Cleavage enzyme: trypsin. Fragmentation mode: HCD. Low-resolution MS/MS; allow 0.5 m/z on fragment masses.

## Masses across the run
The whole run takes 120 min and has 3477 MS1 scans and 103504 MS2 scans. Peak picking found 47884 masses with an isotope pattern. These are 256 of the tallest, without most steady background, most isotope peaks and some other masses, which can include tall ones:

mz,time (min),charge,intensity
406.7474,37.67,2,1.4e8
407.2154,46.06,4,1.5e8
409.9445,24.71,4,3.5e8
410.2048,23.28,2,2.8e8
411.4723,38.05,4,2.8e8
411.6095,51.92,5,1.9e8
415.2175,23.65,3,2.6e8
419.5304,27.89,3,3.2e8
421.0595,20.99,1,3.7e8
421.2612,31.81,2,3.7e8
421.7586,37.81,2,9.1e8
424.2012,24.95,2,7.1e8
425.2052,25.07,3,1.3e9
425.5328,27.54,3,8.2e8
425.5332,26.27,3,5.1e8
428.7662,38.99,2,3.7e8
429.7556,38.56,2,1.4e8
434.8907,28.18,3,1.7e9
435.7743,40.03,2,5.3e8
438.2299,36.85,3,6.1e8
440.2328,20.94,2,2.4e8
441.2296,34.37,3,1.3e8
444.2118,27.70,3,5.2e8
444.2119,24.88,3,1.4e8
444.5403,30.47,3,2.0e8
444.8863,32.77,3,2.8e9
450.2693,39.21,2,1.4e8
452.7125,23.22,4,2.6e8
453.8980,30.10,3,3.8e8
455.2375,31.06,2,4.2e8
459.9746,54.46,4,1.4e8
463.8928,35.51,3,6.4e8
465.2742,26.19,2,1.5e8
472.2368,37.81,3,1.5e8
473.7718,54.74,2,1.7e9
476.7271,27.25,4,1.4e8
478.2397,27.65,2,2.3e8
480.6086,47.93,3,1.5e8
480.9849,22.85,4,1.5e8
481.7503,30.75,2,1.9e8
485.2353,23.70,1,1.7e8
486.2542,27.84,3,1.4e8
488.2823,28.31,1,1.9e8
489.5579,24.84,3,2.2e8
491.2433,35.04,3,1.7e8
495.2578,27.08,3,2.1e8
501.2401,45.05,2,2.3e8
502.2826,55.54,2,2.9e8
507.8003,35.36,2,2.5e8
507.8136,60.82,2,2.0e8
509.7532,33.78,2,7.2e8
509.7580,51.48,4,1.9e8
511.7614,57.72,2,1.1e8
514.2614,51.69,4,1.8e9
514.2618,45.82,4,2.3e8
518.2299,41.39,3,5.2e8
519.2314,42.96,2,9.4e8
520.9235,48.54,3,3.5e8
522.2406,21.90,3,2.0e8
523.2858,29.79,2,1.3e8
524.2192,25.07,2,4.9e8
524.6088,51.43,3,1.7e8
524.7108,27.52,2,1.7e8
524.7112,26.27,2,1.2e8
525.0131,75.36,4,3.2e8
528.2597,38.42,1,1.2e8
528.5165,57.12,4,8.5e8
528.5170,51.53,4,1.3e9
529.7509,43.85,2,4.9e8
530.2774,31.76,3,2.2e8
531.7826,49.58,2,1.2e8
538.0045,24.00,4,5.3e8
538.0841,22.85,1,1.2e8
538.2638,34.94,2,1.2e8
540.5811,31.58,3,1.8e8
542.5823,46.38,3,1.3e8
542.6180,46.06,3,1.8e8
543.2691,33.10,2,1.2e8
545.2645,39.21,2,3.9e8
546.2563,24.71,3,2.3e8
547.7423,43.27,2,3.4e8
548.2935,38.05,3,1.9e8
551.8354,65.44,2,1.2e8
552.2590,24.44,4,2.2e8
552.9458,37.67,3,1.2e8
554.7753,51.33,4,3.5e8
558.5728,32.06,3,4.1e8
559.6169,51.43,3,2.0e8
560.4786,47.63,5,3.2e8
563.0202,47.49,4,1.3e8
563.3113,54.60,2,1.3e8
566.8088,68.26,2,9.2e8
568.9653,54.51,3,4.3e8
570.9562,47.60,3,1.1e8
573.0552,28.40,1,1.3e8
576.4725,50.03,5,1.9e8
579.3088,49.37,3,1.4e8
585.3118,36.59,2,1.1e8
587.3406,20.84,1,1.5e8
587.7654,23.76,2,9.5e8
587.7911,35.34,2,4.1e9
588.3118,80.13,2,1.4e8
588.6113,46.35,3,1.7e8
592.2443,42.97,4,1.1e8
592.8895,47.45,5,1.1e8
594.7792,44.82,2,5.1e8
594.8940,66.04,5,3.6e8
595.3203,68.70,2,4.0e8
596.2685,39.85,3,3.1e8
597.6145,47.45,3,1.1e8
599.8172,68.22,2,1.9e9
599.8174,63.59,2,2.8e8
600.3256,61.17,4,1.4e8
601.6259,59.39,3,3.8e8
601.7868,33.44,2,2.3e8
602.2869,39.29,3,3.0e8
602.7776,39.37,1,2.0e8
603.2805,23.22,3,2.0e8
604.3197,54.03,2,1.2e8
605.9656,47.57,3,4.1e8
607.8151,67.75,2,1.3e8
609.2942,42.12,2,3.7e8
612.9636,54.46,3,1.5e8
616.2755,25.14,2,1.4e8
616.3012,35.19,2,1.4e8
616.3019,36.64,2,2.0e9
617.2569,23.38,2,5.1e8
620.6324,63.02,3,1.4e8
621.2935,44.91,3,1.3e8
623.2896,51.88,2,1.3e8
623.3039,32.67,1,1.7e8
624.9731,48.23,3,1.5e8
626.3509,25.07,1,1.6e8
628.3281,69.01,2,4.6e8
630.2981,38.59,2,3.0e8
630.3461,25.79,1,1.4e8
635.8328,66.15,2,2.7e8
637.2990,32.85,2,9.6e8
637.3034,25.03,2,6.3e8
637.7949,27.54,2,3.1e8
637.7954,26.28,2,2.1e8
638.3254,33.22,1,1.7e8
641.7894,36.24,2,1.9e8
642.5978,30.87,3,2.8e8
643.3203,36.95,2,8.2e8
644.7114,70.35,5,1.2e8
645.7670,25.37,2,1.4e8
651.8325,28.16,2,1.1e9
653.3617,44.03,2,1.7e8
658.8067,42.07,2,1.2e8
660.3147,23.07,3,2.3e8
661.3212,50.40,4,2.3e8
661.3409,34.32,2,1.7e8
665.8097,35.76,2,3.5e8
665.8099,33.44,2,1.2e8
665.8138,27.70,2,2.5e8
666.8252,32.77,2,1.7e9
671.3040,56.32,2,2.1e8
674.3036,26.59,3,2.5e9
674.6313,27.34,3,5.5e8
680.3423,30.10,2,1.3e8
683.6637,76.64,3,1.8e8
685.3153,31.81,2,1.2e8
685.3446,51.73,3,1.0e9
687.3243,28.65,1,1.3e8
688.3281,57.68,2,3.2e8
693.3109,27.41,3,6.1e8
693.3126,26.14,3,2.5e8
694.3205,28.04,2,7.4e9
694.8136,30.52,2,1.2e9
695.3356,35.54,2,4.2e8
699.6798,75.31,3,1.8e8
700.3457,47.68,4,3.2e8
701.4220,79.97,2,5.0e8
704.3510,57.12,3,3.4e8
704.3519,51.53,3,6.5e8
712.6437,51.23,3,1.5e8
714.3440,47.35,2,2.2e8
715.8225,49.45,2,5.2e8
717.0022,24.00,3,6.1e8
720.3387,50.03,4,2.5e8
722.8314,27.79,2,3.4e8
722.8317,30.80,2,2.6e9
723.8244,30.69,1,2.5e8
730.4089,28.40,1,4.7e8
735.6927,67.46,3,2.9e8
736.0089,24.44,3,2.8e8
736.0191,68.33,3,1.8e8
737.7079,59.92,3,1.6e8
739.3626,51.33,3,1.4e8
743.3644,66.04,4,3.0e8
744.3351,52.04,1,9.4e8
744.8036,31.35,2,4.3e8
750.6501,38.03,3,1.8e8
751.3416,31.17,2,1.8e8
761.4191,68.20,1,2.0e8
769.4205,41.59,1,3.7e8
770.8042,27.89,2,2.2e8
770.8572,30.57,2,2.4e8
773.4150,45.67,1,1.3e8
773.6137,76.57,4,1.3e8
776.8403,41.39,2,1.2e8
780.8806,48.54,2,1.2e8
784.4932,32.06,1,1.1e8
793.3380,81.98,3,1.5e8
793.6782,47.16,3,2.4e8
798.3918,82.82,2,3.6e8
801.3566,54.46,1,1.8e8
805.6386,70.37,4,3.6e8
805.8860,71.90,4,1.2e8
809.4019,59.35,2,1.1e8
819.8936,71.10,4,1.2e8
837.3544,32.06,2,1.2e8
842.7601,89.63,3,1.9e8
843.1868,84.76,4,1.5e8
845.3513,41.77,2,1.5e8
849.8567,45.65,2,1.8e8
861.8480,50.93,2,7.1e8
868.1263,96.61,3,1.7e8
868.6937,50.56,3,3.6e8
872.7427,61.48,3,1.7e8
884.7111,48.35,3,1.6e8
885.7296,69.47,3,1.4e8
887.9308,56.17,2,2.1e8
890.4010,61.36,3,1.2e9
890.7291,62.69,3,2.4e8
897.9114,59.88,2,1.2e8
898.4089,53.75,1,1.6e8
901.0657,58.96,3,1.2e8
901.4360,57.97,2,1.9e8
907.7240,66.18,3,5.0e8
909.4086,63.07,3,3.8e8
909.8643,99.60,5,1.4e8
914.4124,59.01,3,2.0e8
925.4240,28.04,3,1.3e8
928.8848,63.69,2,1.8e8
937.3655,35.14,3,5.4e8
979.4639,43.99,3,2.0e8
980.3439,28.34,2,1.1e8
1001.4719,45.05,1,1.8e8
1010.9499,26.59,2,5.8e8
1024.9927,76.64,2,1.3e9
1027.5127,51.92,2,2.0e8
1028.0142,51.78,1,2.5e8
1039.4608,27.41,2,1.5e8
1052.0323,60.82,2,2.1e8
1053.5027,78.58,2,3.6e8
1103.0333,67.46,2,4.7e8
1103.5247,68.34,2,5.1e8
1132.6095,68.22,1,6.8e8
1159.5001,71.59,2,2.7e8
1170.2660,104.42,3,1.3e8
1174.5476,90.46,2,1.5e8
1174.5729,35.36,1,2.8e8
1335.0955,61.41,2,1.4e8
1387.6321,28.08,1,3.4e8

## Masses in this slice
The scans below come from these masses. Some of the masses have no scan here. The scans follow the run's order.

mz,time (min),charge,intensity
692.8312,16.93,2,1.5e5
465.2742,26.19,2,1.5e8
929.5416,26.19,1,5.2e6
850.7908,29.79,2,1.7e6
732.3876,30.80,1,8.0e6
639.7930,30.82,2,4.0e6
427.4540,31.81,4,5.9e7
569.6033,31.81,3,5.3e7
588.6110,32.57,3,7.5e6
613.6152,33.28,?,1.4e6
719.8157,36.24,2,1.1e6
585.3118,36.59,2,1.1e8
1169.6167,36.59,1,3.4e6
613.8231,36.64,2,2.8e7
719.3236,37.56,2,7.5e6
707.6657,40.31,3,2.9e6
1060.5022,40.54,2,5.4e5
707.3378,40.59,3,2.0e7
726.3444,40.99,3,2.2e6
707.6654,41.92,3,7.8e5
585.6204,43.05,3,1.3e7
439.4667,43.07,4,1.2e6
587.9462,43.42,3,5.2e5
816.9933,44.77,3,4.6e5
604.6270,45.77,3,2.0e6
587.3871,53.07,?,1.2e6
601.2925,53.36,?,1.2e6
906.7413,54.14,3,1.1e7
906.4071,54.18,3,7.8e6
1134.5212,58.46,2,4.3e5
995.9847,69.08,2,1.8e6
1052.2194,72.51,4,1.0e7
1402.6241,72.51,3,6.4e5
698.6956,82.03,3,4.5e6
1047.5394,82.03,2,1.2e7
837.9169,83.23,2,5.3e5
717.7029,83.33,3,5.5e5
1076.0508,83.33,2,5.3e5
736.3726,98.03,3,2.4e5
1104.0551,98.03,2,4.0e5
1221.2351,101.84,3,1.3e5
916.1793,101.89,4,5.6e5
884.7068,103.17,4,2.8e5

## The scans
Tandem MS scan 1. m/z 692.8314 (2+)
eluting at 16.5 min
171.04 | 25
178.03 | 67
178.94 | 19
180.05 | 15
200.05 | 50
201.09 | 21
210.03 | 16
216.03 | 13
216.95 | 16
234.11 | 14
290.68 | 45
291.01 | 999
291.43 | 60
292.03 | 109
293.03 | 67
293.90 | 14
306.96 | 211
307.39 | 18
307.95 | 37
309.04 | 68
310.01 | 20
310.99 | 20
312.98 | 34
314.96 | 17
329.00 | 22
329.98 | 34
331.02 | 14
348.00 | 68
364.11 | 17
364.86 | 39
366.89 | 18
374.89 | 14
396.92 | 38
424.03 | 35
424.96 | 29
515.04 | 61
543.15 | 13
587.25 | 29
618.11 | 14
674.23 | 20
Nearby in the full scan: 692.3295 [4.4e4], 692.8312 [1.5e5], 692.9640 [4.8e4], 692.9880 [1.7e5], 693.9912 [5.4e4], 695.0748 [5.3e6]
Annotated peaks: -
Peptide candidates: no peptide assigned

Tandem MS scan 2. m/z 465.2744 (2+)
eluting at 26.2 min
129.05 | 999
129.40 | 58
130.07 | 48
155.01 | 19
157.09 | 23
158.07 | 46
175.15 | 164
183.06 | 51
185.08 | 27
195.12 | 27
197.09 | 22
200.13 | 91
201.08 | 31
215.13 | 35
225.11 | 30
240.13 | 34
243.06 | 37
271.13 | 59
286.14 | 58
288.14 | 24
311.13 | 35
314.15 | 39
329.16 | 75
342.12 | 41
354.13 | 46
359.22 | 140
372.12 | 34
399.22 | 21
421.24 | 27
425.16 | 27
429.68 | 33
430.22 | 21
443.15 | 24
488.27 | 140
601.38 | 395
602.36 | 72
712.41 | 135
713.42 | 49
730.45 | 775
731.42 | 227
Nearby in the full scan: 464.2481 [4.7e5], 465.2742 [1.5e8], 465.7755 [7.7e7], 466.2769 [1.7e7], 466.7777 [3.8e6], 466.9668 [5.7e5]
Annotated peaks:
mz,ion
157.09,y1-H2O
158.07,y1-NH3
175.15,y1
183.06,b2-NH3
200.13,b2
271.13,y2-NH3
288.14,y2
311.13,b3-H2O
329.16,b3
342.12,y3-NH3
359.22,y3
425.16,b4-NH3
488.27,y4
601.38,y5
602.36,y5 M+1
712.41,y6-H2O
730.45,y6
731.42,y6 M+1
Peptide candidates:
1. AKELEALR - almost certain

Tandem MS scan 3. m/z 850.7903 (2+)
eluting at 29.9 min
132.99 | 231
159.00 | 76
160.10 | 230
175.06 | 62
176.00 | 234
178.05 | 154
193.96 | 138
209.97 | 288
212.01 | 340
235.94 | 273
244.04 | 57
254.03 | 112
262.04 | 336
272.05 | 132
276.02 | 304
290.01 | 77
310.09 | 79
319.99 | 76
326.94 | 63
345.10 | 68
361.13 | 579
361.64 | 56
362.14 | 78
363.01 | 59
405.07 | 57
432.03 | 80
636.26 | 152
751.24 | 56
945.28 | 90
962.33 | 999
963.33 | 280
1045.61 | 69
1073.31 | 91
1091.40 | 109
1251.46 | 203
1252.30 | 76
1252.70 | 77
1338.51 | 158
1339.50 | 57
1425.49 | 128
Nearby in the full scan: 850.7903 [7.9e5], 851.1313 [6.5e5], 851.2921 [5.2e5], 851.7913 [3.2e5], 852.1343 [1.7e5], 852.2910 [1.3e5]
Annotated peaks:
mz,ion
159.00,Imm-W
175.06,y1
276.02,b2
345.10,b3-H2O
361.13,y2
432.03,b4-H2O
636.26,y4
751.24,y5
945.28,y7-NH3
962.33,y7
963.33,y7 M+1
1073.31,y8-H2O
1091.40,y8
1251.46,y9
1252.30,y9 M+1
1338.51,y10
1339.50,y10 M+1
1425.49,y11
Peptide candidates:
1. DC[Carbamidomethyl]SSC[Carbamidomethyl]EPNDC[Carbamidomethyl]DWR - almost certain

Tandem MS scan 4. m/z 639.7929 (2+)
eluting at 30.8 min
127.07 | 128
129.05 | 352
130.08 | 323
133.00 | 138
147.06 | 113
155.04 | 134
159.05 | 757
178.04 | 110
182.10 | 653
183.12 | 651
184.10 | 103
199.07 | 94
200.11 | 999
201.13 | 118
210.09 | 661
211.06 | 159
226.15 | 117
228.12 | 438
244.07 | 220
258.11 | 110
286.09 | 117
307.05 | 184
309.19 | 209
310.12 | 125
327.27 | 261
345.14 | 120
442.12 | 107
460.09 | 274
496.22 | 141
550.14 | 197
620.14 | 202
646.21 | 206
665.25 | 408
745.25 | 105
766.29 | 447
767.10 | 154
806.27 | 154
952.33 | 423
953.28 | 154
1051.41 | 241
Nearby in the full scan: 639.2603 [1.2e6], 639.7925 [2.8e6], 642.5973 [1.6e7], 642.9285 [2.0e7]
Annotated peaks:
mz,ion
129.05,y1-H2O
147.06,y1
159.05,Imm-W
200.11,a2
210.09,b2-H2O
228.12,b2
307.05,y2
309.19,b3-H2O
327.27,b3
496.22,b4-NH3
550.14,y4
665.25,y5
766.29,y6
767.10,y6 M+1
952.33,y7
953.28,y7 M+1
1051.41,y8
Peptide candidates:
1. QVVWTDKDC[Carbamidomethyl]Q - almost certain

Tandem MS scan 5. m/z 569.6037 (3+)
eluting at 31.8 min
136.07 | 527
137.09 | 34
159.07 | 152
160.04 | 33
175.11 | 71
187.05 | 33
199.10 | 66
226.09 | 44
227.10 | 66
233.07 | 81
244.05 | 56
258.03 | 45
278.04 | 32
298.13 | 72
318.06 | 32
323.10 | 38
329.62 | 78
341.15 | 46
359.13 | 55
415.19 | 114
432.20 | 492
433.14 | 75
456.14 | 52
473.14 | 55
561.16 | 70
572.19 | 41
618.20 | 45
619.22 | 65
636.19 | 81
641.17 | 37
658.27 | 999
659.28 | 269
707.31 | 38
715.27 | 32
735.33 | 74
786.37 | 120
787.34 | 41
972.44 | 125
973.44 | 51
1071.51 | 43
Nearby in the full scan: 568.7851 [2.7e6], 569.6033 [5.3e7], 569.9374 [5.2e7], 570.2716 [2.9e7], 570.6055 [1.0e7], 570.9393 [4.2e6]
Annotated peaks:
mz,ion
136.07,Imm-Y
159.07,Imm-W
175.11,y1
278.04,b2
318.06,y2-NH3
329.62,y5(2+)
359.13,b6-H2O(2+)
415.19,y3-NH3
432.20,y3
433.14,y3 M+1
561.16,y4
618.20,b5-H2O
619.22,b5-NH3
636.19,b5
641.17,y5-NH3
658.27,y5
659.28,y5 M+1
715.27,y11(2+)
735.33,b6
786.37,y6
787.34,y6 M+1
972.44,y7
973.44,y7 M+1
1071.51,y8
Peptide candidates:
1. YNDKDVWKPEPC[Carbamidomethyl]R - almost certain

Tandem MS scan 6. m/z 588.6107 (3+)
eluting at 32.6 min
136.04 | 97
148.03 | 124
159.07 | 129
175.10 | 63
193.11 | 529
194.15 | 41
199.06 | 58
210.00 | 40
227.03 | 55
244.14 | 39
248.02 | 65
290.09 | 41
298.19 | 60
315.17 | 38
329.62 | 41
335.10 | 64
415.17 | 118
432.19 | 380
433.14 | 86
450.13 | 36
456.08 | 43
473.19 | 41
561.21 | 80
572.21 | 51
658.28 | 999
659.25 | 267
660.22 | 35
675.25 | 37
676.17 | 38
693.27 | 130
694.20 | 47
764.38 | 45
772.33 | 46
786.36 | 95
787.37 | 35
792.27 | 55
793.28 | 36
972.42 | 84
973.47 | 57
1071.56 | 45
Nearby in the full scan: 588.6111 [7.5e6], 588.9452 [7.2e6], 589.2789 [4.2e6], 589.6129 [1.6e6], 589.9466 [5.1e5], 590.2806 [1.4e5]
Against scan 5, this peptide measures about 57.02 Da heavier. The peaks in common include that scan's y1, y3, y4, y5, y5(2+), y6, y7 and y8. Moved by the same mass: scan 5's b5 to 693.27, b6 to 792.27.
Annotated peaks:
mz,ion
136.04,Imm-Y
159.07,Imm-W
175.10,y1
193.11,a1
329.62,y5(2+)
415.17,y3-NH3
432.19,y3
450.13,b3
561.21,y4
658.28,y5
659.25,y5 M+1
675.25,b5-H2O
676.17,b5-NH3
693.27,b5
694.20,b5 M+1
772.33,y12(2+)
786.36,y6
787.37,y6 M+1
792.27,b6
793.28,b6 M+1
972.42,y7
973.47,y7 M+1
1071.56,y8
Peptide candidates:
1. [Carbamidomethyl]-YNDKDVWKPEPC[Carbamidomethyl]R - highly likely

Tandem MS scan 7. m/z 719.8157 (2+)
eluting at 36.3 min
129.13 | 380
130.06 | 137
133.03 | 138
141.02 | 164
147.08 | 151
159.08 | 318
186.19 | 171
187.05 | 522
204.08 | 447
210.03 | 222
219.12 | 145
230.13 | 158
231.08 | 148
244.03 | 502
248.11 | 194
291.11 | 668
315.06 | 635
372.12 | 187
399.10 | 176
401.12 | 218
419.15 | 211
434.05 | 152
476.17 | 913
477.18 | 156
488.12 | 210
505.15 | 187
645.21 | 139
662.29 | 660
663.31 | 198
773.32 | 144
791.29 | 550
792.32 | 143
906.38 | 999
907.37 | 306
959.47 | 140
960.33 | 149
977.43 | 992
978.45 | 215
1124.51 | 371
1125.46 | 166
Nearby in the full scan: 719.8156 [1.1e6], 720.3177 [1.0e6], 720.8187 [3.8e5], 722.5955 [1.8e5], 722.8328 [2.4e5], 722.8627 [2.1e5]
Annotated peaks:
mz,ion
129.13,y1-H2O
147.08,y1
159.08,Imm-W
187.05,b2
204.08,y2
291.11,y3
315.06,b3
401.12,y4-H2O
419.15,y4
476.17,y5
477.18,y5 M+1
505.15,a5
645.21,y6-NH3
662.29,y6
663.31,y6 M+1
773.32,y7-H2O
791.29,y7
792.32,y7 M+1
906.38,y8
907.37,y8 M+1
959.47,y9-H2O
960.33,y9-NH3
977.43,y9
978.45,y9 M+1
1124.51,y10
1125.46,y10 M+1
Peptide candidates:
1. ADQFAN[Deamidated]EWGQSGK - almost certain

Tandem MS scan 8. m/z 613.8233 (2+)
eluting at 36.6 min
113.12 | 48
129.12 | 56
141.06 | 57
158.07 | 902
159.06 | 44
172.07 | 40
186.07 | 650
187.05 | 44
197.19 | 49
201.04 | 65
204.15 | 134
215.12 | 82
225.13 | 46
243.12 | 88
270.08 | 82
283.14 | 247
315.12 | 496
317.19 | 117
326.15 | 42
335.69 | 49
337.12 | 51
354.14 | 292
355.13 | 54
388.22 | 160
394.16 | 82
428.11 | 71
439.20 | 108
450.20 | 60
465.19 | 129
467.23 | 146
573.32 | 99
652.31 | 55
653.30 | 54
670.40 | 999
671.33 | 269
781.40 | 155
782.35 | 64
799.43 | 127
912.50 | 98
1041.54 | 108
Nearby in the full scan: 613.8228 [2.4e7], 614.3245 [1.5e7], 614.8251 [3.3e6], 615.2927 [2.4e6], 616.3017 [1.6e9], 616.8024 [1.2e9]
Annotated peaks:
mz,ion
129.12,y1-H2O
158.07,a2
186.07,b2
204.15,y2
315.12,b3
317.19,y3
335.69,y7(2+)
388.22,y4
428.11,b4
573.32,y6
652.31,y7-H2O
670.40,y7
671.33,y7 M+1
781.40,y8-H2O
799.43,y8
912.50,y9
1041.54,y10
Peptide candidates:
1. [Carbamidomethyl]-GAELEPGQALGK - more likely than not

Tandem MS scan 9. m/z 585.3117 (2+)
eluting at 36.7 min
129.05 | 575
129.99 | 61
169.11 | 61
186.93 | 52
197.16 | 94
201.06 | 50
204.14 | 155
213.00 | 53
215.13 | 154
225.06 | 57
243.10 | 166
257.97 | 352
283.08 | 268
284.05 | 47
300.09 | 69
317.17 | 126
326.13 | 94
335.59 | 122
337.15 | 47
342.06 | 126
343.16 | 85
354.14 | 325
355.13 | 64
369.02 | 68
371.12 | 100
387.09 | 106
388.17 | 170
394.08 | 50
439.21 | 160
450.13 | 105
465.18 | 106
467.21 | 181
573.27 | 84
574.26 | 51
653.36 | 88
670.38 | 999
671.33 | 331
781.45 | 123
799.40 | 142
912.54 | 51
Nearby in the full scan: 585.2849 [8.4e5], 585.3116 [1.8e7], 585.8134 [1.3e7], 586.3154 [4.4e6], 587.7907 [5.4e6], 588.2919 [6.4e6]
Annotated peaks:
mz,ion
129.05,b2
204.14,y2
257.97,b3
300.09,y3-NH3
317.17,y3
335.59,y7(2+)
371.12,b4
388.17,y4
573.27,y6
653.36,y7-NH3
670.38,y7
671.33,y7 M+1
781.45,y8-H2O
799.40,y8
912.54,y9
Peptide candidates:
1. GAELEPGQALGK - almost certain

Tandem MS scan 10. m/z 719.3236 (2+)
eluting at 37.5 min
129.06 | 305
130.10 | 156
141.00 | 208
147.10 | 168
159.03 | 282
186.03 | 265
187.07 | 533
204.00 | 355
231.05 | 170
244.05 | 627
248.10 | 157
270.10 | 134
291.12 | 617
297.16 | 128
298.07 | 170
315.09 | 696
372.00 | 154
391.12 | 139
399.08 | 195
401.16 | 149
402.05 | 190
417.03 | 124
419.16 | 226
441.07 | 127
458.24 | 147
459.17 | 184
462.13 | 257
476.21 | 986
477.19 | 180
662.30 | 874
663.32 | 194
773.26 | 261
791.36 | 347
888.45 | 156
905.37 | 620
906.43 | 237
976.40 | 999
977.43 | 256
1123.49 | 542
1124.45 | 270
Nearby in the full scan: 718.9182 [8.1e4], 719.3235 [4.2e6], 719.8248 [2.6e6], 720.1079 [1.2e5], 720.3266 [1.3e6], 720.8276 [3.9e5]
Compared with scan 7, the neutral mass is about 0.98 Da lighter. Recurring here: scan 7's b3, y1, y2, y3, y4, y5, y6 and y7.
Annotated peaks:
mz,ion
129.06,y1-H2O
147.10,y1
186.03,y2-H2O
187.07,b2
204.00,y2
291.12,y3
297.16,b3-H2O
298.07,b3-NH3
315.09,b3
401.16,y4-H2O
419.16,y4
458.24,y5-H2O
459.17,y5-NH3
462.13,b4
476.21,y5
477.19,y5 M+1
662.30,y6
663.32,y6 M+1
773.26,y7-H2O
791.36,y7
888.45,y8-NH3
905.37,y8
906.43,y8 M+1
976.40,y9
977.43,y9 M+1
1123.49,y10
1124.45,y10 M+1
Peptide candidates:
1. ADQFANEWGQSGK - almost certain

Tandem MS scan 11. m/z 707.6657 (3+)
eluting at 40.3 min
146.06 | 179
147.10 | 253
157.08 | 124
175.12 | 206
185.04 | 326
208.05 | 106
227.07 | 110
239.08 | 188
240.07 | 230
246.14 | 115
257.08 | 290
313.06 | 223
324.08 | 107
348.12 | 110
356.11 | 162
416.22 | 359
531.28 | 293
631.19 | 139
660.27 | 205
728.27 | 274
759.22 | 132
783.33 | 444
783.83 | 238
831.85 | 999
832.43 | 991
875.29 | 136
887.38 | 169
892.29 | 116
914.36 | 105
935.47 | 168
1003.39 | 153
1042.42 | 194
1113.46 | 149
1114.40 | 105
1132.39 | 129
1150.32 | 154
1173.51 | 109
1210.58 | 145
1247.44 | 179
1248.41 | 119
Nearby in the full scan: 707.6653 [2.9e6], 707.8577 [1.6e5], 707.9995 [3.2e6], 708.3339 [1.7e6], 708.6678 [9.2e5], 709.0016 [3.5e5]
Annotated peaks:
mz,ion
147.10,y1
175.12,a2
185.04,b2-H2O
246.14,y2
313.06,b3-H2O
416.22,y4
531.28,y5
660.27,y6
783.33,y13(2+)
831.85,y14(2+)
887.38,y15-NH3(2+) or y15-H2O(2+)
935.47,y8
1210.58,y10
Peptide candidates:
1. TTQQPPEEC[Carbamidomethyl]DFKEN[Deamidated]GLVK - almost certain

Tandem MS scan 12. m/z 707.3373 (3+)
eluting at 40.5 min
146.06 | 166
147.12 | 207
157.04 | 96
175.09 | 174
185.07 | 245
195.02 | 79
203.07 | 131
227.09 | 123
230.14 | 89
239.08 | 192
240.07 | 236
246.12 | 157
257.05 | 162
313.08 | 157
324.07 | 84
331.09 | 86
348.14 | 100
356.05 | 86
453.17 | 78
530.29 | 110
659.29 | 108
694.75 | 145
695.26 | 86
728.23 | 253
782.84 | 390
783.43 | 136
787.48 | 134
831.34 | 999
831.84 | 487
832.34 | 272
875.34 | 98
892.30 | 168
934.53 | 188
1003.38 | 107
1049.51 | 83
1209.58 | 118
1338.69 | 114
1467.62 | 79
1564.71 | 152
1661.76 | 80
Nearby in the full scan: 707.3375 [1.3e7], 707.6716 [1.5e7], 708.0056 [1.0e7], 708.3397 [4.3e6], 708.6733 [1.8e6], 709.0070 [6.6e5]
Against scan 11, this peptide measures about 0.99 Da lighter. Shared peaks include scan 11's y1, y2 and y13(2+).
Annotated peaks:
mz,ion
147.12,y1
175.09,a2
185.07,b2-H2O
203.07,b2
230.14,b4(2+)
246.12,y2
313.08,b3-H2O
331.09,b3
530.29,y5
659.29,y6
782.84,y13(2+)
787.48,y7
831.34,y14(2+)
934.53,y8
1049.51,y9
1209.58,y10
1338.69,y11
1467.62,y12
1564.71,y13
1661.76,y14
Peptide candidates:
1. TTQQPPEEC[Carbamidomethyl]DFKENGLVK - almost certain

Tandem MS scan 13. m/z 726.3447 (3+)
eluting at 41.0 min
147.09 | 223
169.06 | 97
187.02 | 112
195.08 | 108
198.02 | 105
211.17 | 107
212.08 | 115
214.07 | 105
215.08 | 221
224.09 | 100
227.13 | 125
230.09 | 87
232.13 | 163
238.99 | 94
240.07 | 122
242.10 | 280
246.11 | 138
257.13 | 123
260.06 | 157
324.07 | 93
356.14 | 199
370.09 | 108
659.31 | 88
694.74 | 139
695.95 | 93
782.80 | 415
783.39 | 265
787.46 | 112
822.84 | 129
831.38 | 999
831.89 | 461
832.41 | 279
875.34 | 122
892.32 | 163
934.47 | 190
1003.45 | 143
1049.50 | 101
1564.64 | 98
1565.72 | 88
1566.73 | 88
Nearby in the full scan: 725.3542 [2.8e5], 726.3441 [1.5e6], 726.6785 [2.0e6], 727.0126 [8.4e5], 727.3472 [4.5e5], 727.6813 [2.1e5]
Compared with scan 12, the neutral mass is about 57.02 Da heavier. Recurring here: that scan's y2, y6, y7, y8, y9, y13, y13(2+) and y14(2+). Shifted by that mass: scan 12's b2 to 260.06.
Annotated peaks:
mz,ion
147.09,y1
232.13,a2
242.10,b2-H2O
246.11,y2
260.06,b2
370.09,b3-H2O
659.31,y6
782.80,y13(2+)
787.46,y7
822.84,y14-NH3(2+) or y14-H2O(2+)
831.38,y14(2+)
934.47,y8
1049.50,y9
1564.64,y13
1565.72,y13 M+1
Peptide candidates:
1. [Carbamidomethyl]-TTQQPPEEC[Carbamidomethyl]DFKENGLVK - more likely than not

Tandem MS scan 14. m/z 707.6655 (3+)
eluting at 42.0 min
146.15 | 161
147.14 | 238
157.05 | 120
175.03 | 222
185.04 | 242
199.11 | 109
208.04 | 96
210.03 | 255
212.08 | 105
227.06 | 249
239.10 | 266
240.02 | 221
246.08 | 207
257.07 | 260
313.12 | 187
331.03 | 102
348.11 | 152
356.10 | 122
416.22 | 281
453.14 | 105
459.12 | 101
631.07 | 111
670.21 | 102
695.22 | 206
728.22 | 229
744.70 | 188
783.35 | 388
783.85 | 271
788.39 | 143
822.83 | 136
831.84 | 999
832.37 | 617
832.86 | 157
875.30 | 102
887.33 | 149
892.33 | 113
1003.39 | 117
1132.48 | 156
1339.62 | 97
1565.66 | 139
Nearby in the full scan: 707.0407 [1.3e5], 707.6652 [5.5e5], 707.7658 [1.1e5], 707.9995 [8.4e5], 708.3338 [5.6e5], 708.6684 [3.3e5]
Same precursor as scan 11, but 2 min later. Recurring here: that scan's y1, y2, y4, y13(2+) and y14(2+).
Annotated peaks:
mz,ion
147.14,y1
175.03,a2
185.04,b2-H2O
246.08,y2
313.12,b3-H2O
331.03,b3
416.22,y4
459.12,b4
670.21,y11(2+)
783.35,y13(2+)
788.39,y7
822.83,y14-H2O(2+)
831.84,y14(2+)
887.33,y15-NH3(2+) or y15-H2O(2+)
1339.62,y11
1565.66,y13
Peptide candidates:
1. TTQQPPEEC[Carbamidomethyl]DFKEN[Deamidated]GLVK - highly likely

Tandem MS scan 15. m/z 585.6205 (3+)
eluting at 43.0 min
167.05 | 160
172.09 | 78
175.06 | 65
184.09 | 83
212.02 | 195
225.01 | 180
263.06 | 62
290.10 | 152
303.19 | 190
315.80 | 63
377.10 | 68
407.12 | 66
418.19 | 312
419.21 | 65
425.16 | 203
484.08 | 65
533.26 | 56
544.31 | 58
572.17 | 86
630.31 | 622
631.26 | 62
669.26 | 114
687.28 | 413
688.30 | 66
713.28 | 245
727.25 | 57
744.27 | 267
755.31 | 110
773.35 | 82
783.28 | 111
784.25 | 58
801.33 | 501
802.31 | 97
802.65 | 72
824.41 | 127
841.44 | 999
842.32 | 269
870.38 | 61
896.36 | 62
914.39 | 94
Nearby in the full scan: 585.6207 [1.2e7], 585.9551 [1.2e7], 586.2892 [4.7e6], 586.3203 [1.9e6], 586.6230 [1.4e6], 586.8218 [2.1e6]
Annotated peaks:
mz,ion
225.01,b2
303.19,y2
315.80,y5(2+)
407.12,b4-H2O
418.19,y3
419.21,y3 M+1
425.16,b4
533.26,y4
544.31,a5
572.17,b5
630.31,y5
631.26,y5 M+1
669.26,b6-H2O or b12(2+)
687.28,b6
688.30,b6 M+1
744.27,y6
783.28,b7-H2O
801.33,b7
802.31,b7 M+1
841.44,y7
842.32,y7 M+1
896.36,b8-H2O
914.39,b8
Peptide candidates:
1. HSTVFDNLPNPDDRK - almost certain

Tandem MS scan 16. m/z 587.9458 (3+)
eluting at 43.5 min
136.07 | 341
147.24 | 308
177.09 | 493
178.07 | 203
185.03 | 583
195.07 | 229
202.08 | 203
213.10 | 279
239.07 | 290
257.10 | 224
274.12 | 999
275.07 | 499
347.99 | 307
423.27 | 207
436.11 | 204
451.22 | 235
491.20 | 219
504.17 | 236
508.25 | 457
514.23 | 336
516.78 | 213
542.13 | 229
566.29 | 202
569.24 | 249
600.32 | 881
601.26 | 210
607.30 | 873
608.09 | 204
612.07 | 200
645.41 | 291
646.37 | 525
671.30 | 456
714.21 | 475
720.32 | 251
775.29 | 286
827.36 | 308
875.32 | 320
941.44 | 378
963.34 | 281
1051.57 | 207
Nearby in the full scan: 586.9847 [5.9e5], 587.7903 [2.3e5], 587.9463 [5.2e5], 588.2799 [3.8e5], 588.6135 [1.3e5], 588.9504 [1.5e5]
Annotated peaks:
mz,ion
147.24,y1
177.09,a1
347.99,y3
491.20,y4-NH3
508.25,y4
542.13,b4
569.24,b10-H2O(2+)
607.30,y5
714.21,b6
720.32,y6
827.36,b7
941.44,b8
Peptide candidates:
1. [Carbamidomethyl]-FEAHGDINTIVC[Carbamidomethyl]NSK - about even
2. FEAH[Carbamidomethyl]GDINTIVC[Carbamidomethyl]NSK - less likely
3. FE[Carbamidomethyl]AHGDINTIVC[Carbamidomethyl]NSK - less likely
The site of the modification is ambiguous.

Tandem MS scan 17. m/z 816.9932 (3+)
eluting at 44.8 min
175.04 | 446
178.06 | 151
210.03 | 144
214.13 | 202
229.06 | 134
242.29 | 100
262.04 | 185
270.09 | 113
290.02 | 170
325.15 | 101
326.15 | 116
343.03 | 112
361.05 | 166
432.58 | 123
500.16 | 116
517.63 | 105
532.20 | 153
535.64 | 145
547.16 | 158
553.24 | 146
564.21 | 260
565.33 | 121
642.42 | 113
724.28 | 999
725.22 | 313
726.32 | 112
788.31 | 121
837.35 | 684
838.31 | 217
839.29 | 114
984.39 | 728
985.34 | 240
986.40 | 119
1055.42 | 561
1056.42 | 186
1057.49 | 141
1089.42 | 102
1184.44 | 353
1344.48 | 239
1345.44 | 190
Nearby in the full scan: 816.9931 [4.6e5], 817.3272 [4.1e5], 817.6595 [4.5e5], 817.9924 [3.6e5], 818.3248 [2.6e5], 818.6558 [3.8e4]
Annotated peaks:
mz,ion
175.04,y1
214.13,a2
290.02,y2
325.15,b3-H2O
326.15,b3-NH3
343.03,b3
547.16,y4-NH3
553.24,b10(2+)
564.21,y4
565.33,y4 M+1
724.28,y5
725.22,y5 M+1
788.31,b7-H2O
837.35,y6
838.31,y6 M+1
984.39,y7
985.34,y7 M+1
1055.42,y8
1056.42,y8 M+1
1184.44,y9
1344.48,y10
1345.44,y10 M+1
Peptide candidates:
1. QITC[Carbamidomethyl]SSENNAC[Carbamidomethyl]EAFIC[Carbamidomethyl]NC[Carbamidomethyl]DR - almost certain

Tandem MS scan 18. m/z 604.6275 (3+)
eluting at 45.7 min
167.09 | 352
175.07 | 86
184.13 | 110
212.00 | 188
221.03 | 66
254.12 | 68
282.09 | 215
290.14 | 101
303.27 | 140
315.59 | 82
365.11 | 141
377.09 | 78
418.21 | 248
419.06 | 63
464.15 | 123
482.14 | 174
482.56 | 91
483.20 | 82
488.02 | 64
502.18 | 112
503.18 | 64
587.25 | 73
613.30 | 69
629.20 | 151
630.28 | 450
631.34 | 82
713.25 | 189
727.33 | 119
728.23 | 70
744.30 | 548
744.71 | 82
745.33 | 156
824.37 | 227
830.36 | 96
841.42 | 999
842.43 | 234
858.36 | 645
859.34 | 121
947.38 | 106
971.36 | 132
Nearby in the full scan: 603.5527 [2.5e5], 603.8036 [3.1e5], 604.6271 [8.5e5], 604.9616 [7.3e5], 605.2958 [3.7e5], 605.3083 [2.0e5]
Relative to scan 15, this peptide measures about 57.02 Da heavier. Recurring here: scan 15's y2, y3, y5 and y7. Shifted by that mass: that scan's b2 to 282.09, b4 to 482.14, b5 to 629.20, b7 to 858.36, b8 to 971.36.
Annotated peaks:
mz,ion
167.09,a1
254.12,a2
282.09,b2
303.27,y2
315.59,y5(2+) or b5(2+)
365.11,b3-H2O
418.21,y3
419.06,y3 M+1
464.15,b4-H2O
482.14,b4
613.30,y5-NH3
629.20,b5
630.28,y5
631.34,y5 M+1
727.33,y6-NH3
728.23,y6-NH3 M+1
744.30,y6 or b6
824.37,b14-H2O(2+) or y7-NH3
841.42,y7
842.43,y7 M+1
858.36,b7
859.34,b7 M+1
971.36,b8
Peptide candidates:
1. [Carbamidomethyl]-HSTVFDNLPNPDDRK - about even
2. H[Carbamidomethyl]STVFDNLPNPDDRK - less likely
The site of the modification is ambiguous.

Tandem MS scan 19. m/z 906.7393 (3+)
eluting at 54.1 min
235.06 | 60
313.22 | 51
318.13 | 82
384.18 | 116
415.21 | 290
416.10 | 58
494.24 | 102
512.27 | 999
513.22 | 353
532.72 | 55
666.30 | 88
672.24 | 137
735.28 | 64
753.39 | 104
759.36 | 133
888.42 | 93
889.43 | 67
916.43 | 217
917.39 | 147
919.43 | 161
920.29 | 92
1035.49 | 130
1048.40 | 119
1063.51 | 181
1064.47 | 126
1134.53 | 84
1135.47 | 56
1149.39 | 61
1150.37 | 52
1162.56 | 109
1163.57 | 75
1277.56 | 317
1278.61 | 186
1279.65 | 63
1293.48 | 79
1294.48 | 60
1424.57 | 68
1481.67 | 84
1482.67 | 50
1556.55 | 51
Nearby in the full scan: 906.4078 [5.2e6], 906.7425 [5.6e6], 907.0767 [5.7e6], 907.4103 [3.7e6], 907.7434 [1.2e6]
Annotated peaks:
mz,ion
313.22,b3
318.13,y4
415.21,y5
416.10,y5 M+1
494.24,y6-H2O
512.27,y6
513.22,y6 M+1
532.72,b10(2+)
666.30,b7
672.24,y7
735.28,b8-H2O
753.39,b8
759.36,y8
888.42,a9
916.43,b9
917.39,b9 M+1
919.43,y9
920.29,y9 M+1
1035.49,a10
1048.40,y10
1063.51,b10
1064.47,b10 M+1
1134.53,a11
1149.39,y11
1150.37,y11 M+1
1162.56,b11
1163.57,b11 M+1
1277.56,b12
1278.61,b12 M+1
1293.48,y13
1294.48,y13 M+1
1424.57,b13
1481.67,b14
1482.67,b14 M+1
Peptide candidates:
1. GRVPAGQSYFVDFGSTEC[Carbamidomethyl]SC[Carbamidomethyl]PPGGGK at M+1 - highly likely

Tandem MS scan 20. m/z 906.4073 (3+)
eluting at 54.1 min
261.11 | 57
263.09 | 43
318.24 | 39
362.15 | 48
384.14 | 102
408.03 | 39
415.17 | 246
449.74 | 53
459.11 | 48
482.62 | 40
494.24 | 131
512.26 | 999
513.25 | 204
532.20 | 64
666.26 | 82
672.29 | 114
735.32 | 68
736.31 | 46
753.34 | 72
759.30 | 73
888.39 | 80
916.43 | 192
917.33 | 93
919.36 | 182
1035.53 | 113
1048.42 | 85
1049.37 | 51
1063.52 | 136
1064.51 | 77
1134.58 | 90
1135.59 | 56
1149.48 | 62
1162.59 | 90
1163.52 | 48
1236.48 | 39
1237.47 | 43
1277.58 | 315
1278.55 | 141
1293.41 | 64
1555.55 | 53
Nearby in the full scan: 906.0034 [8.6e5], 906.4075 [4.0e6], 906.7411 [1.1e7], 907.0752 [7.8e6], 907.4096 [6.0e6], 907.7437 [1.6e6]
Annotated peaks:
mz,ion
261.11,y3
318.24,y4
415.17,y5
494.24,y6-H2O
512.26,y6
513.25,y6 M+1
532.20,b10(2+)
666.26,b7
672.29,y7
735.32,b8-H2O
753.34,b8
759.30,y8
888.39,a9
916.43,b9
917.33,b9 M+1
919.36,y9
1035.53,a10
1048.42,y10
1049.37,y10 M+1
1063.52,b10
1064.51,b10 M+1
1134.58,a11
1149.48,y11
1162.59,b11
1163.52,b11 M+1
1236.48,y12
1277.58,b12
1278.55,b12 M+1
1293.41,y13
1555.55,y15
Peptide candidates:
1. GRVPAGQSYFVDFGSTEC[Carbamidomethyl]SC[Carbamidomethyl]PPGGGK - almost certain

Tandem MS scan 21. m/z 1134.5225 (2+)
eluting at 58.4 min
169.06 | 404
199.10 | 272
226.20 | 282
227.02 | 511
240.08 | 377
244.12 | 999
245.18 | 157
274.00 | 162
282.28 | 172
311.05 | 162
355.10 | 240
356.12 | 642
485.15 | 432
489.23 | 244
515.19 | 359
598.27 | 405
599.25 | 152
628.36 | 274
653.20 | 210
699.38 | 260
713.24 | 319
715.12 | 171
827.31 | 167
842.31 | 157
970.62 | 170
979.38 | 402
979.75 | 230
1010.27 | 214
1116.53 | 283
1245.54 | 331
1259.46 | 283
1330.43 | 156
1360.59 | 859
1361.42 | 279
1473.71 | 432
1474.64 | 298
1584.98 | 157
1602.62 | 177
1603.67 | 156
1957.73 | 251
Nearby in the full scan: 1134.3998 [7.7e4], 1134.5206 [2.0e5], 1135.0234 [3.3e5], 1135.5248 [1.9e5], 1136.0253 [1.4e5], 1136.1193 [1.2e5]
Annotated peaks:
mz,ion
226.20,y2-H2O
240.08,b3
244.12,y2
311.05,b4
355.10,y3-H2O
356.12,y3-NH3
515.19,y5
628.36,y6
699.38,y7
827.31,y8
970.62,y17-H2O(2+)
979.38,y17(2+)
1116.53,y10
1245.54,y11
1360.59,y12
1361.42,y12 M+1
1473.71,y13
1474.64,y13 M+1
1602.62,y14
1603.67,y14 M+1
1957.73,y17
Peptide candidates:
1. AAPAPEEELDEC[Carbamidomethyl]EQALAAEPK - almost certain

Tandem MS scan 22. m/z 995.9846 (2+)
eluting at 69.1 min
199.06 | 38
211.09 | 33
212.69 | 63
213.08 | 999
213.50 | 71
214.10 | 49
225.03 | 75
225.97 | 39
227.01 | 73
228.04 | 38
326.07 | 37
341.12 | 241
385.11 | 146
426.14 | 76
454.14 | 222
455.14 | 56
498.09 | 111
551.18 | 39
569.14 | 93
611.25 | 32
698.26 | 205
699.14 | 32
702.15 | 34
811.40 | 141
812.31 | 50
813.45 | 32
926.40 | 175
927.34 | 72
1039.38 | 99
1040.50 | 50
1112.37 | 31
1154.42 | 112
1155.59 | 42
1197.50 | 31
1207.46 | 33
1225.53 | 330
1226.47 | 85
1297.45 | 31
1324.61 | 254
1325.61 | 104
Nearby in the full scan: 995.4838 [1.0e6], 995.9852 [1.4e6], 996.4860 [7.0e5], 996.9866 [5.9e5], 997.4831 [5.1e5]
Annotated peaks:
mz,ion
213.08,y2
225.03,b2
326.07,y3
385.11,b3
498.09,b4
569.14,y5 or b5
698.26,b6
699.14,b6 M+1
1325.61,b12
Peptide candidates:
1. SHC[Carbamidomethyl]IAEVDKDAVPENLPP - almost certain

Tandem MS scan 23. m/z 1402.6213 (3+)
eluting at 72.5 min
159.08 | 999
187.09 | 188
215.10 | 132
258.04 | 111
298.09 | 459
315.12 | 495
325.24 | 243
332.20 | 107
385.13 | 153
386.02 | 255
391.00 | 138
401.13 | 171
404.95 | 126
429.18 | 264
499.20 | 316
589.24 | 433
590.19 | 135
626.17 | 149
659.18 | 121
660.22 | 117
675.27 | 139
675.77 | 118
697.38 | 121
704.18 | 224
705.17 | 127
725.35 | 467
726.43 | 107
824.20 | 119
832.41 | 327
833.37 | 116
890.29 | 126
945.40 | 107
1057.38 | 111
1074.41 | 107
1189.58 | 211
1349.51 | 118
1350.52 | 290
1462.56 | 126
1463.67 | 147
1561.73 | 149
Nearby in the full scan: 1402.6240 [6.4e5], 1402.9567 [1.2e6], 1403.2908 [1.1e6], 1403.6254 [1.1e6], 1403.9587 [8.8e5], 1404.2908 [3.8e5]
Annotated peaks:
mz,ion
159.08,Imm-W
187.09,a2
215.10,b2
315.12,y3-NH3
332.20,y3
401.13,b3
429.18,y4
589.24,y5
590.19,y5 M+1
626.17,b5
675.27,y11(2+)
697.38,a6
704.18,y6
705.17,y6 M+1
725.35,b6
726.43,b6 M+1
832.41,y7
833.37,y7 M+1
945.40,y8
1057.38,y9-NH3
1074.41,y9
1189.58,y10
1349.51,y11
1462.56,y12
1561.73,y13
Peptide candidates:
1. DVWKPVPC[Carbamidomethyl]QIC[Carbamidomethyl]VC[Carbamidomethyl]DNGNVLC[Carbamidomethyl]DDVIC[Carbamidomethyl]DELKDC[Carbamidomethyl]PNAK - highly likely

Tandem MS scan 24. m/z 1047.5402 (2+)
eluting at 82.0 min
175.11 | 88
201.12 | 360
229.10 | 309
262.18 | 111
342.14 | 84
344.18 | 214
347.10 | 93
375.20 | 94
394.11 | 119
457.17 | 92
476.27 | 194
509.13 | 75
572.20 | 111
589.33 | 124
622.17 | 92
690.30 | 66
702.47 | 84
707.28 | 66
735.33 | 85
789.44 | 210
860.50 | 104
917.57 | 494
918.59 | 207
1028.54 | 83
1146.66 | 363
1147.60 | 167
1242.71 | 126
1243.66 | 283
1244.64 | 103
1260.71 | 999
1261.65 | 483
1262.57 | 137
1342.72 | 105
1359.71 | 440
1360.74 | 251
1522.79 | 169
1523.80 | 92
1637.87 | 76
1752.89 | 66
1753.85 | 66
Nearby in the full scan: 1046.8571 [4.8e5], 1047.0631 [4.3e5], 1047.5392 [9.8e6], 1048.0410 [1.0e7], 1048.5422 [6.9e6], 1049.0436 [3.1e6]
Annotated peaks:
mz,ion
175.11,y1
201.12,a2
229.10,b2
262.18,y2
342.14,b3
375.20,y3
457.17,b4
476.27,y4
572.20,b5
589.33,y5
702.47,y6
707.28,a6
735.33,b6
789.44,y7
860.50,y8
917.57,y9
918.59,y9 M+1
1028.54,y10-NH3
1146.66,y11
1147.60,y11 M+1
1242.71,y12-H2O
1243.66,y12-NH3
1244.64,y12-NH3 M+1
1260.71,y12
1261.65,y12 M+1
1342.72,y13-NH3
1359.71,y13
1360.74,y13 M+1
1522.79,y14
1523.80,y14 M+1
1637.87,y15
1752.89,y16
1753.85,y16 M+1
Peptide candidates:
1. DLLDDYVNTQGASLLTLSR - almost certain

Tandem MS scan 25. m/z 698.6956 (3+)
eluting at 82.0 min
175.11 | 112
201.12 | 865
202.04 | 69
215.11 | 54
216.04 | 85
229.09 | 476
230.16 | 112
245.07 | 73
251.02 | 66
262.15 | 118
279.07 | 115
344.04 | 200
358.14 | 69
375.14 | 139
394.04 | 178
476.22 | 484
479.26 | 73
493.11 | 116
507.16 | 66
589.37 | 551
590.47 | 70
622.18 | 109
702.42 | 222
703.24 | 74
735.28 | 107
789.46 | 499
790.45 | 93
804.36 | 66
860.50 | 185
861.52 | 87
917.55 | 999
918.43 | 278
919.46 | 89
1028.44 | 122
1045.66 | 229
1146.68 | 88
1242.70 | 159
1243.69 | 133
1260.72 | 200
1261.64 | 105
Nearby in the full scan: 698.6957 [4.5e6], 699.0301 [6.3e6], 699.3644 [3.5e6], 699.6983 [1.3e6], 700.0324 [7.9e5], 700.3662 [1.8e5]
The same neutral mass as scan 24, at another charge and at about the same time. The peaks in common include scan 24's y4, y5, y6, y7, y8, y9, y11 and y12.
Annotated peaks:
mz,ion
175.11,y1
201.12,a2
229.09,b2
245.07,y2-NH3
262.15,y2
358.14,y3-NH3
375.14,y3
476.22,y4
589.37,y5
590.47,y5 M+1
702.42,y6
703.24,y6 M+1
735.28,b6
789.46,y7
790.45,y7 M+1
860.50,y8
861.52,y8 M+1
917.55,y9
918.43,y9 M+1
1045.66,y10
1146.68,y11
1242.70,y12-H2O
1243.69,y12-H2O M+1
1260.72,y12
1261.64,y12 M+1
Peptide candidates:
1. DLLDDYVNTQGASLLTLSR - almost certain

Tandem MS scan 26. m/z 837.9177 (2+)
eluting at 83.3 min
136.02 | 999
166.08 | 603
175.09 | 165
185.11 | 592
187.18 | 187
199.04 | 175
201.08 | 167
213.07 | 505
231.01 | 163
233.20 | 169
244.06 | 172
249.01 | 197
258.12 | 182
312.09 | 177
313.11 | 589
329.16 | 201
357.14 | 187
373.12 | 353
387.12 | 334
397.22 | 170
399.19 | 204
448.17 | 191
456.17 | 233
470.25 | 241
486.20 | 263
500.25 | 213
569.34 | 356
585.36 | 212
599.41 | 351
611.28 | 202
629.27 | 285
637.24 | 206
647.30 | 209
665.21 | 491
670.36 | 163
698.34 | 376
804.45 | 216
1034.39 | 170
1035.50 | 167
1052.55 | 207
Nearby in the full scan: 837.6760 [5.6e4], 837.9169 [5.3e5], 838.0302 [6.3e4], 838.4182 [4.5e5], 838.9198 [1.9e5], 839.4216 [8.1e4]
Annotated peaks:
mz,ion
136.02,Imm-Y
166.08,y1
185.11,a2
213.07,b2
312.09,b3
313.11,y2
399.19,b4
456.17,b5
569.34,b6
670.36,a7
698.34,b7
1052.55,b11-H2O
Peptide candidates:
1. VLVSGLEPSTSYEFF - almost certain

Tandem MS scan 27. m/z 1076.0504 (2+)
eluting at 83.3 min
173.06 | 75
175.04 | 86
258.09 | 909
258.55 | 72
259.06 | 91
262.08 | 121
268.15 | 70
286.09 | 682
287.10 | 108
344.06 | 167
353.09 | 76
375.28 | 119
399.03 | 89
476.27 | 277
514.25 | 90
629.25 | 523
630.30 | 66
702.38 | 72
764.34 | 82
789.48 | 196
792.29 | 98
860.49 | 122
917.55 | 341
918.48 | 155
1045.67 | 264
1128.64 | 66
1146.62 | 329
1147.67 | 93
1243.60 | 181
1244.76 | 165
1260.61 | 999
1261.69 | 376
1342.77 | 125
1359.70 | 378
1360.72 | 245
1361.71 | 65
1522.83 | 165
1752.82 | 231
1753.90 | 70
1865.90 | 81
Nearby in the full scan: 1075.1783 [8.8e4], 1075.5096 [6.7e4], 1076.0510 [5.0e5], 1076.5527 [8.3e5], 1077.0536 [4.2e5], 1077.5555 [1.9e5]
Compared with scan 24, this peptide measures about 57.02 Da heavier. The peaks in common include that scan's y7, y8, y9, y11, y12, y13, y14 and y16. Shifted by that mass: scan 24's b2 to 286.09, b3 to 399.03, b4 to 514.25, b5 to 629.25, b6 to 792.29.
Annotated peaks:
mz,ion
173.06,b1
175.04,y1
258.09,a2
262.08,y2
268.15,b2-H2O
286.09,b2
375.28,y3
399.03,b3
476.27,y4
514.25,b4
629.25,b5
630.30,b5 M+1
702.38,y6
764.34,a6
789.48,y7
792.29,b6
860.49,y8
917.55,y9
918.48,y9 M+1
1045.67,y10
1128.64,y11-H2O
1146.62,y11
1147.67,y11 M+1
1243.60,y12-NH3
1244.76,y12-NH3 M+1
1260.61,y12
1261.69,y12 M+1
1342.77,y13-NH3
1359.70,y13
1360.72,y13 M+1
1522.83,y14
1752.82,y16
1753.90,y16 M+1
1865.90,y17
Peptide candidates:
1. [Carbamidomethyl]-DLLDDYVNTQGASLLTLSR - more likely than not
2. D[Carbamidomethyl]LLDDYVNTQGASLLTLSR - less likely
The site of the modification is ambiguous.

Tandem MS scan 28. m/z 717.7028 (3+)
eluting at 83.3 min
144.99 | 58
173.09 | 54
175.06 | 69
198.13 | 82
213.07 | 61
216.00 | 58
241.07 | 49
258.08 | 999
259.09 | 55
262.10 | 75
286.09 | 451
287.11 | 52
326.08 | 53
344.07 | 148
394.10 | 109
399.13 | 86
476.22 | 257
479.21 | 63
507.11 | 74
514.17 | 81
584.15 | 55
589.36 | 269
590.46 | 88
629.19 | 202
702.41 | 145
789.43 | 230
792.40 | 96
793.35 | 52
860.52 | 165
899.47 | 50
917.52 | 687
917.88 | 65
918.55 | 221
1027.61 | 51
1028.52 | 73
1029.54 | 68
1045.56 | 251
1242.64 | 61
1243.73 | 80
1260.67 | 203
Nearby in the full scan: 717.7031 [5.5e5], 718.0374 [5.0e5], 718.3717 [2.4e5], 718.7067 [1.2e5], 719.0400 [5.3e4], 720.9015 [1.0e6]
Against scan 24, the neutral mass is about 57.02 Da heavier. Shared peaks include that scan's y2, y4, y5, y6, y7, y8, y9 and y12. Shifted by that mass: scan 24's b2 to 286.09, b3 to 399.13, b4 to 514.17, b5 to 629.19, b6 to 792.40.
Annotated peaks:
mz,ion
144.99,a1
173.09,b1
175.06,y1
258.08,a2
262.10,y2
286.09,b2
399.13,b3
476.22,y4
514.17,b4
589.36,y5
590.46,y5 M+1
629.19,b5
702.41,y6
789.43,y7
792.40,b6
793.35,b6 M+1
860.52,y8
899.47,y9-H2O
917.52,y9
1027.61,y10-H2O
1028.52,y10-NH3
1045.56,y10
1242.64,y12-H2O
1260.67,y12
Peptide candidates:
1. [Carbamidomethyl]-DLLDDYVNTQGASLLTLSR - more likely than not
2. D[Carbamidomethyl]LLDDYVNTQGASLLTLSR - less likely
The site of the modification is ambiguous.

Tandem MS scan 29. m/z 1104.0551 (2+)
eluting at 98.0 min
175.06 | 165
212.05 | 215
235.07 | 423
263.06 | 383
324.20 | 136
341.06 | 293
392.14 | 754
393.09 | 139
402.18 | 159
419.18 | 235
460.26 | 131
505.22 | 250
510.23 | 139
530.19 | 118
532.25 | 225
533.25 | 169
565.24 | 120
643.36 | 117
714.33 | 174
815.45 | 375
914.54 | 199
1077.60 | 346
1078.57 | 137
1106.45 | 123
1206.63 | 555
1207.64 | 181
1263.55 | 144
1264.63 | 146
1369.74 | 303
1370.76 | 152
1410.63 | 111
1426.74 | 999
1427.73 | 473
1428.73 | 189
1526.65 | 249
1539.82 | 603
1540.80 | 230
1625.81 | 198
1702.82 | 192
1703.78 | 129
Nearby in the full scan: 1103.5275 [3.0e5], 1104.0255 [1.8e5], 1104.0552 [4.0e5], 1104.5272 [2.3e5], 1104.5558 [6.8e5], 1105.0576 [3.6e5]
Annotated peaks:
mz,ion
175.06,y1
235.07,a2
263.06,b2
392.14,b3
393.09,b3 M+1
402.18,y3
505.22,b4
530.19,y4
643.36,y5
714.33,y6
815.45,y7
914.54,y8
1077.60,y9
1078.57,y9 M+1
1206.63,y10
1207.64,y10 M+1
1369.74,y11
1370.76,y11 M+1
1426.74,y12
1427.73,y12 M+1
1539.82,y13
1540.80,y13 M+1
1702.82,y14
1703.78,y14 M+1
Peptide candidates:
1. DFELYLGYEYVTALQNLR - almost certain

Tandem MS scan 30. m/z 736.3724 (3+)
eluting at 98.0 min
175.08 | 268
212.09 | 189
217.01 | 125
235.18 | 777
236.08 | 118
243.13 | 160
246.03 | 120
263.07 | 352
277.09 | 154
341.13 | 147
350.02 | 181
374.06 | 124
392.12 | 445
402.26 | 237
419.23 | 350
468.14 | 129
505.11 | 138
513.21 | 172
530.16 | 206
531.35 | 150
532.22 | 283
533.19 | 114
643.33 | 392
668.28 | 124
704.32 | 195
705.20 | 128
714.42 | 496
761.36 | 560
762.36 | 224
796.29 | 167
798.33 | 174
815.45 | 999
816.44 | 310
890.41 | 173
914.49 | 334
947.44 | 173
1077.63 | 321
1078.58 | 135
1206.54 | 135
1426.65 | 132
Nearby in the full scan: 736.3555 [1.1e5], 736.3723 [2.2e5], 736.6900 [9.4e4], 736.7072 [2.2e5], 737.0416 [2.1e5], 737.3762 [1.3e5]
Same neutral mass as scan 29, in a different charge state and at about the same time. The peaks in common include scan 29's y3, y5, y6, y7, y8, y9, y10 and y12.
Annotated peaks:
mz,ion
175.08,y1
235.18,a2
246.03,b2-NH3
263.07,b2
374.06,b3-H2O
392.12,b3
402.26,y3
505.11,b4
513.21,y4-NH3
643.33,y5
668.28,b5
714.42,y6
761.36,y13-H2O(2+)
798.33,y7-NH3
815.45,y7
816.44,y7 M+1
914.49,y8
1077.63,y9
1078.58,y9 M+1
1206.54,y10
1426.65,y12
Peptide candidates:
1. DFELYLGYEYVTALQNLR - almost certain

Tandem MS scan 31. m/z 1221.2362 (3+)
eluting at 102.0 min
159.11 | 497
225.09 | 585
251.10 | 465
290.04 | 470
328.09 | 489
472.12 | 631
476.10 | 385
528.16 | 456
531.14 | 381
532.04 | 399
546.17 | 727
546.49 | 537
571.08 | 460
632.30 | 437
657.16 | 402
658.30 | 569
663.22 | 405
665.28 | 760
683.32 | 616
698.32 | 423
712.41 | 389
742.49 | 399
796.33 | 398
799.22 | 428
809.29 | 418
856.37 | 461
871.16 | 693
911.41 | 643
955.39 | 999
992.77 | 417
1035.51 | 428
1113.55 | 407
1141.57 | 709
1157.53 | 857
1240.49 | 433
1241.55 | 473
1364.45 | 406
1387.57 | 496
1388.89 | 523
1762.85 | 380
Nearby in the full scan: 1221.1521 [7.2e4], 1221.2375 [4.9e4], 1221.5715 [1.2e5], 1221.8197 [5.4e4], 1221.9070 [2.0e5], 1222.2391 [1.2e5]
Annotated peaks:
mz,ion
159.11,Imm-W
225.09,b2
472.12,b4
546.17,y6
683.32,y7
698.32,b6
796.33,y8
799.22,b7
856.37,b8
911.41,y9
955.39,b9
1141.57,b10
1157.53,y11
1240.49,b11
1387.57,y13
1762.85,y16
Peptide candidates:
1. SHC[Carbamidomethyl]SPETGVWVTLGC[Carbamidomethyl]EVFDITEFVDIHPGGTSK - highly likely

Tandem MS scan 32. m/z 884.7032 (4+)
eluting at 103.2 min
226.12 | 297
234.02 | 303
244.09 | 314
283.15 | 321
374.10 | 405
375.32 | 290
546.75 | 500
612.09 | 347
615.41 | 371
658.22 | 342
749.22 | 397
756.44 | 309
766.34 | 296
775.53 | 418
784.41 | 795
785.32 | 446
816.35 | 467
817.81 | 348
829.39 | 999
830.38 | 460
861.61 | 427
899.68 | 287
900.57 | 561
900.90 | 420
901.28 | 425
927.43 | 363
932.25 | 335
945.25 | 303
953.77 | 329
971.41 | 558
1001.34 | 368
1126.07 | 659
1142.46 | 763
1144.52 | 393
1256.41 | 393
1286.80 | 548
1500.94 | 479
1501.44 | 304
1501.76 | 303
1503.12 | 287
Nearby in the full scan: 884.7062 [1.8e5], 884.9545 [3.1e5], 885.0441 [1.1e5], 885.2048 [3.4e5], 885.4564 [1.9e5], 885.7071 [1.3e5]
Annotated peaks:
mz,ion
234.02,b4(2+)
766.34,b7-H2O
784.41,b7
785.32,b7 M+1
971.41,b17(2+)
Peptide candidates:
1. LHTDAFVPGQPFELQFLVLENEYQVFVNNK - about even

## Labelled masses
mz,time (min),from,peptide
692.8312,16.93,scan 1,not assigned
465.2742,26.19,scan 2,AKELEALR
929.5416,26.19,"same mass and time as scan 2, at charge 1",AKELEALR
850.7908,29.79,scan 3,DC[Carbamidomethyl]SSC[Carbamidomethyl]EPNDC[Carbamidomethyl]DWR
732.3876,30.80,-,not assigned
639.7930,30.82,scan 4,QVVWTDKDC[Carbamidomethyl]Q
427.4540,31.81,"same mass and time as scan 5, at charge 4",YNDKDVWKPEPC[Carbamidomethyl]R
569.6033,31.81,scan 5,YNDKDVWKPEPC[Carbamidomethyl]R
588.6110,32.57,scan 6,[Carbamidomethyl]-YNDKDVWKPEPC[Carbamidomethyl]R
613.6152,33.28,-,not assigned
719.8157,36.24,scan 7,ADQFAN[Deamidated]EWGQSGK
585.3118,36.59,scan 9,GAELEPGQALGK
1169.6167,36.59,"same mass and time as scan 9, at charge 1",GAELEPGQALGK
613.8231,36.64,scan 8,[Carbamidomethyl]-GAELEPGQALGK (uncertain)
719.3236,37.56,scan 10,ADQFANEWGQSGK
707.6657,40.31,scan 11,TTQQPPEEC[Carbamidomethyl]DFKEN[Deamidated]GLVK
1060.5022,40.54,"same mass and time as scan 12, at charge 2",TTQQPPEEC[Carbamidomethyl]DFKENGLVK
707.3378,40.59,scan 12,TTQQPPEEC[Carbamidomethyl]DFKENGLVK
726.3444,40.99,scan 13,[Carbamidomethyl]-TTQQPPEEC[Carbamidomethyl]DFKENGLVK (uncertain)
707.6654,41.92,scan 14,TTQQPPEEC[Carbamidomethyl]DFKEN[Deamidated]GLVK
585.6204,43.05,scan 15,HSTVFDNLPNPDDRK
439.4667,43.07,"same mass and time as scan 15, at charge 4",HSTVFDNLPNPDDRK
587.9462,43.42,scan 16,[Carbamidomethyl]-FEAHGDINTIVC[Carbamidomethyl]NSK (uncertain)
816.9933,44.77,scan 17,QITC[Carbamidomethyl]SSENNAC[Carbamidomethyl]EAFIC[Carbamidomethyl]NC[Carbamidomethyl]DR
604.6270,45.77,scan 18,[Carbamidomethyl]-HSTVFDNLPNPDDRK (uncertain)
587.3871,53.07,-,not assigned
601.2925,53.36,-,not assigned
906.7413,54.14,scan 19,GRVPAGQSYFVDFGSTEC[Carbamidomethyl]SC[Carbamidomethyl]PPGGGK at M+1
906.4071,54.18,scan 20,GRVPAGQSYFVDFGSTEC[Carbamidomethyl]SC[Carbamidomethyl]PPGGGK
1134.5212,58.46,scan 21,AAPAPEEELDEC[Carbamidomethyl]EQALAAEPK
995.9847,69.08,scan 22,SHC[Carbamidomethyl]IAEVDKDAVPENLPP
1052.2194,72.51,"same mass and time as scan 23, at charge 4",DVWKPVPC[Carbamidomethyl]QIC[Carbamidomethyl]VC[Carbamidomethyl]DNGNVLC[Carbamidomethyl]DDVIC[Carbamidomethyl]DELKDC[Carbamidomethyl]PNAK
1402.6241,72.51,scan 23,DVWKPVPC[Carbamidomethyl]QIC[Carbamidomethyl]VC[Carbamidomethyl]DNGNVLC[Carbamidomethyl]DDVIC[Carbamidomethyl]DELKDC[Carbamidomethyl]PNAK
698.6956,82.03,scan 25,DLLDDYVNTQGASLLTLSR
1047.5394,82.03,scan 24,DLLDDYVNTQGASLLTLSR
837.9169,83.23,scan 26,VLVSGLEPSTSYEFF
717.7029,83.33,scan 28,[Carbamidomethyl]-DLLDDYVNTQGASLLTLSR (site uncertain)
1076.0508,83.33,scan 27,[Carbamidomethyl]-DLLDDYVNTQGASLLTLSR (site uncertain)
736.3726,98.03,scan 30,DFELYLGYEYVTALQNLR
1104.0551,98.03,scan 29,DFELYLGYEYVTALQNLR
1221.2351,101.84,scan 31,SHC[Carbamidomethyl]SPETGVWVTLGC[Carbamidomethyl]EVFDITEFVDIHPGGTSK
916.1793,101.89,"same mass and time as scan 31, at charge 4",SHC[Carbamidomethyl]SPETGVWVTLGC[Carbamidomethyl]EVFDITEFVDIHPGGTSK
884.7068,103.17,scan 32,LHTDAFVPGQPFELQFLVLENEYQVFVNNK (uncertain)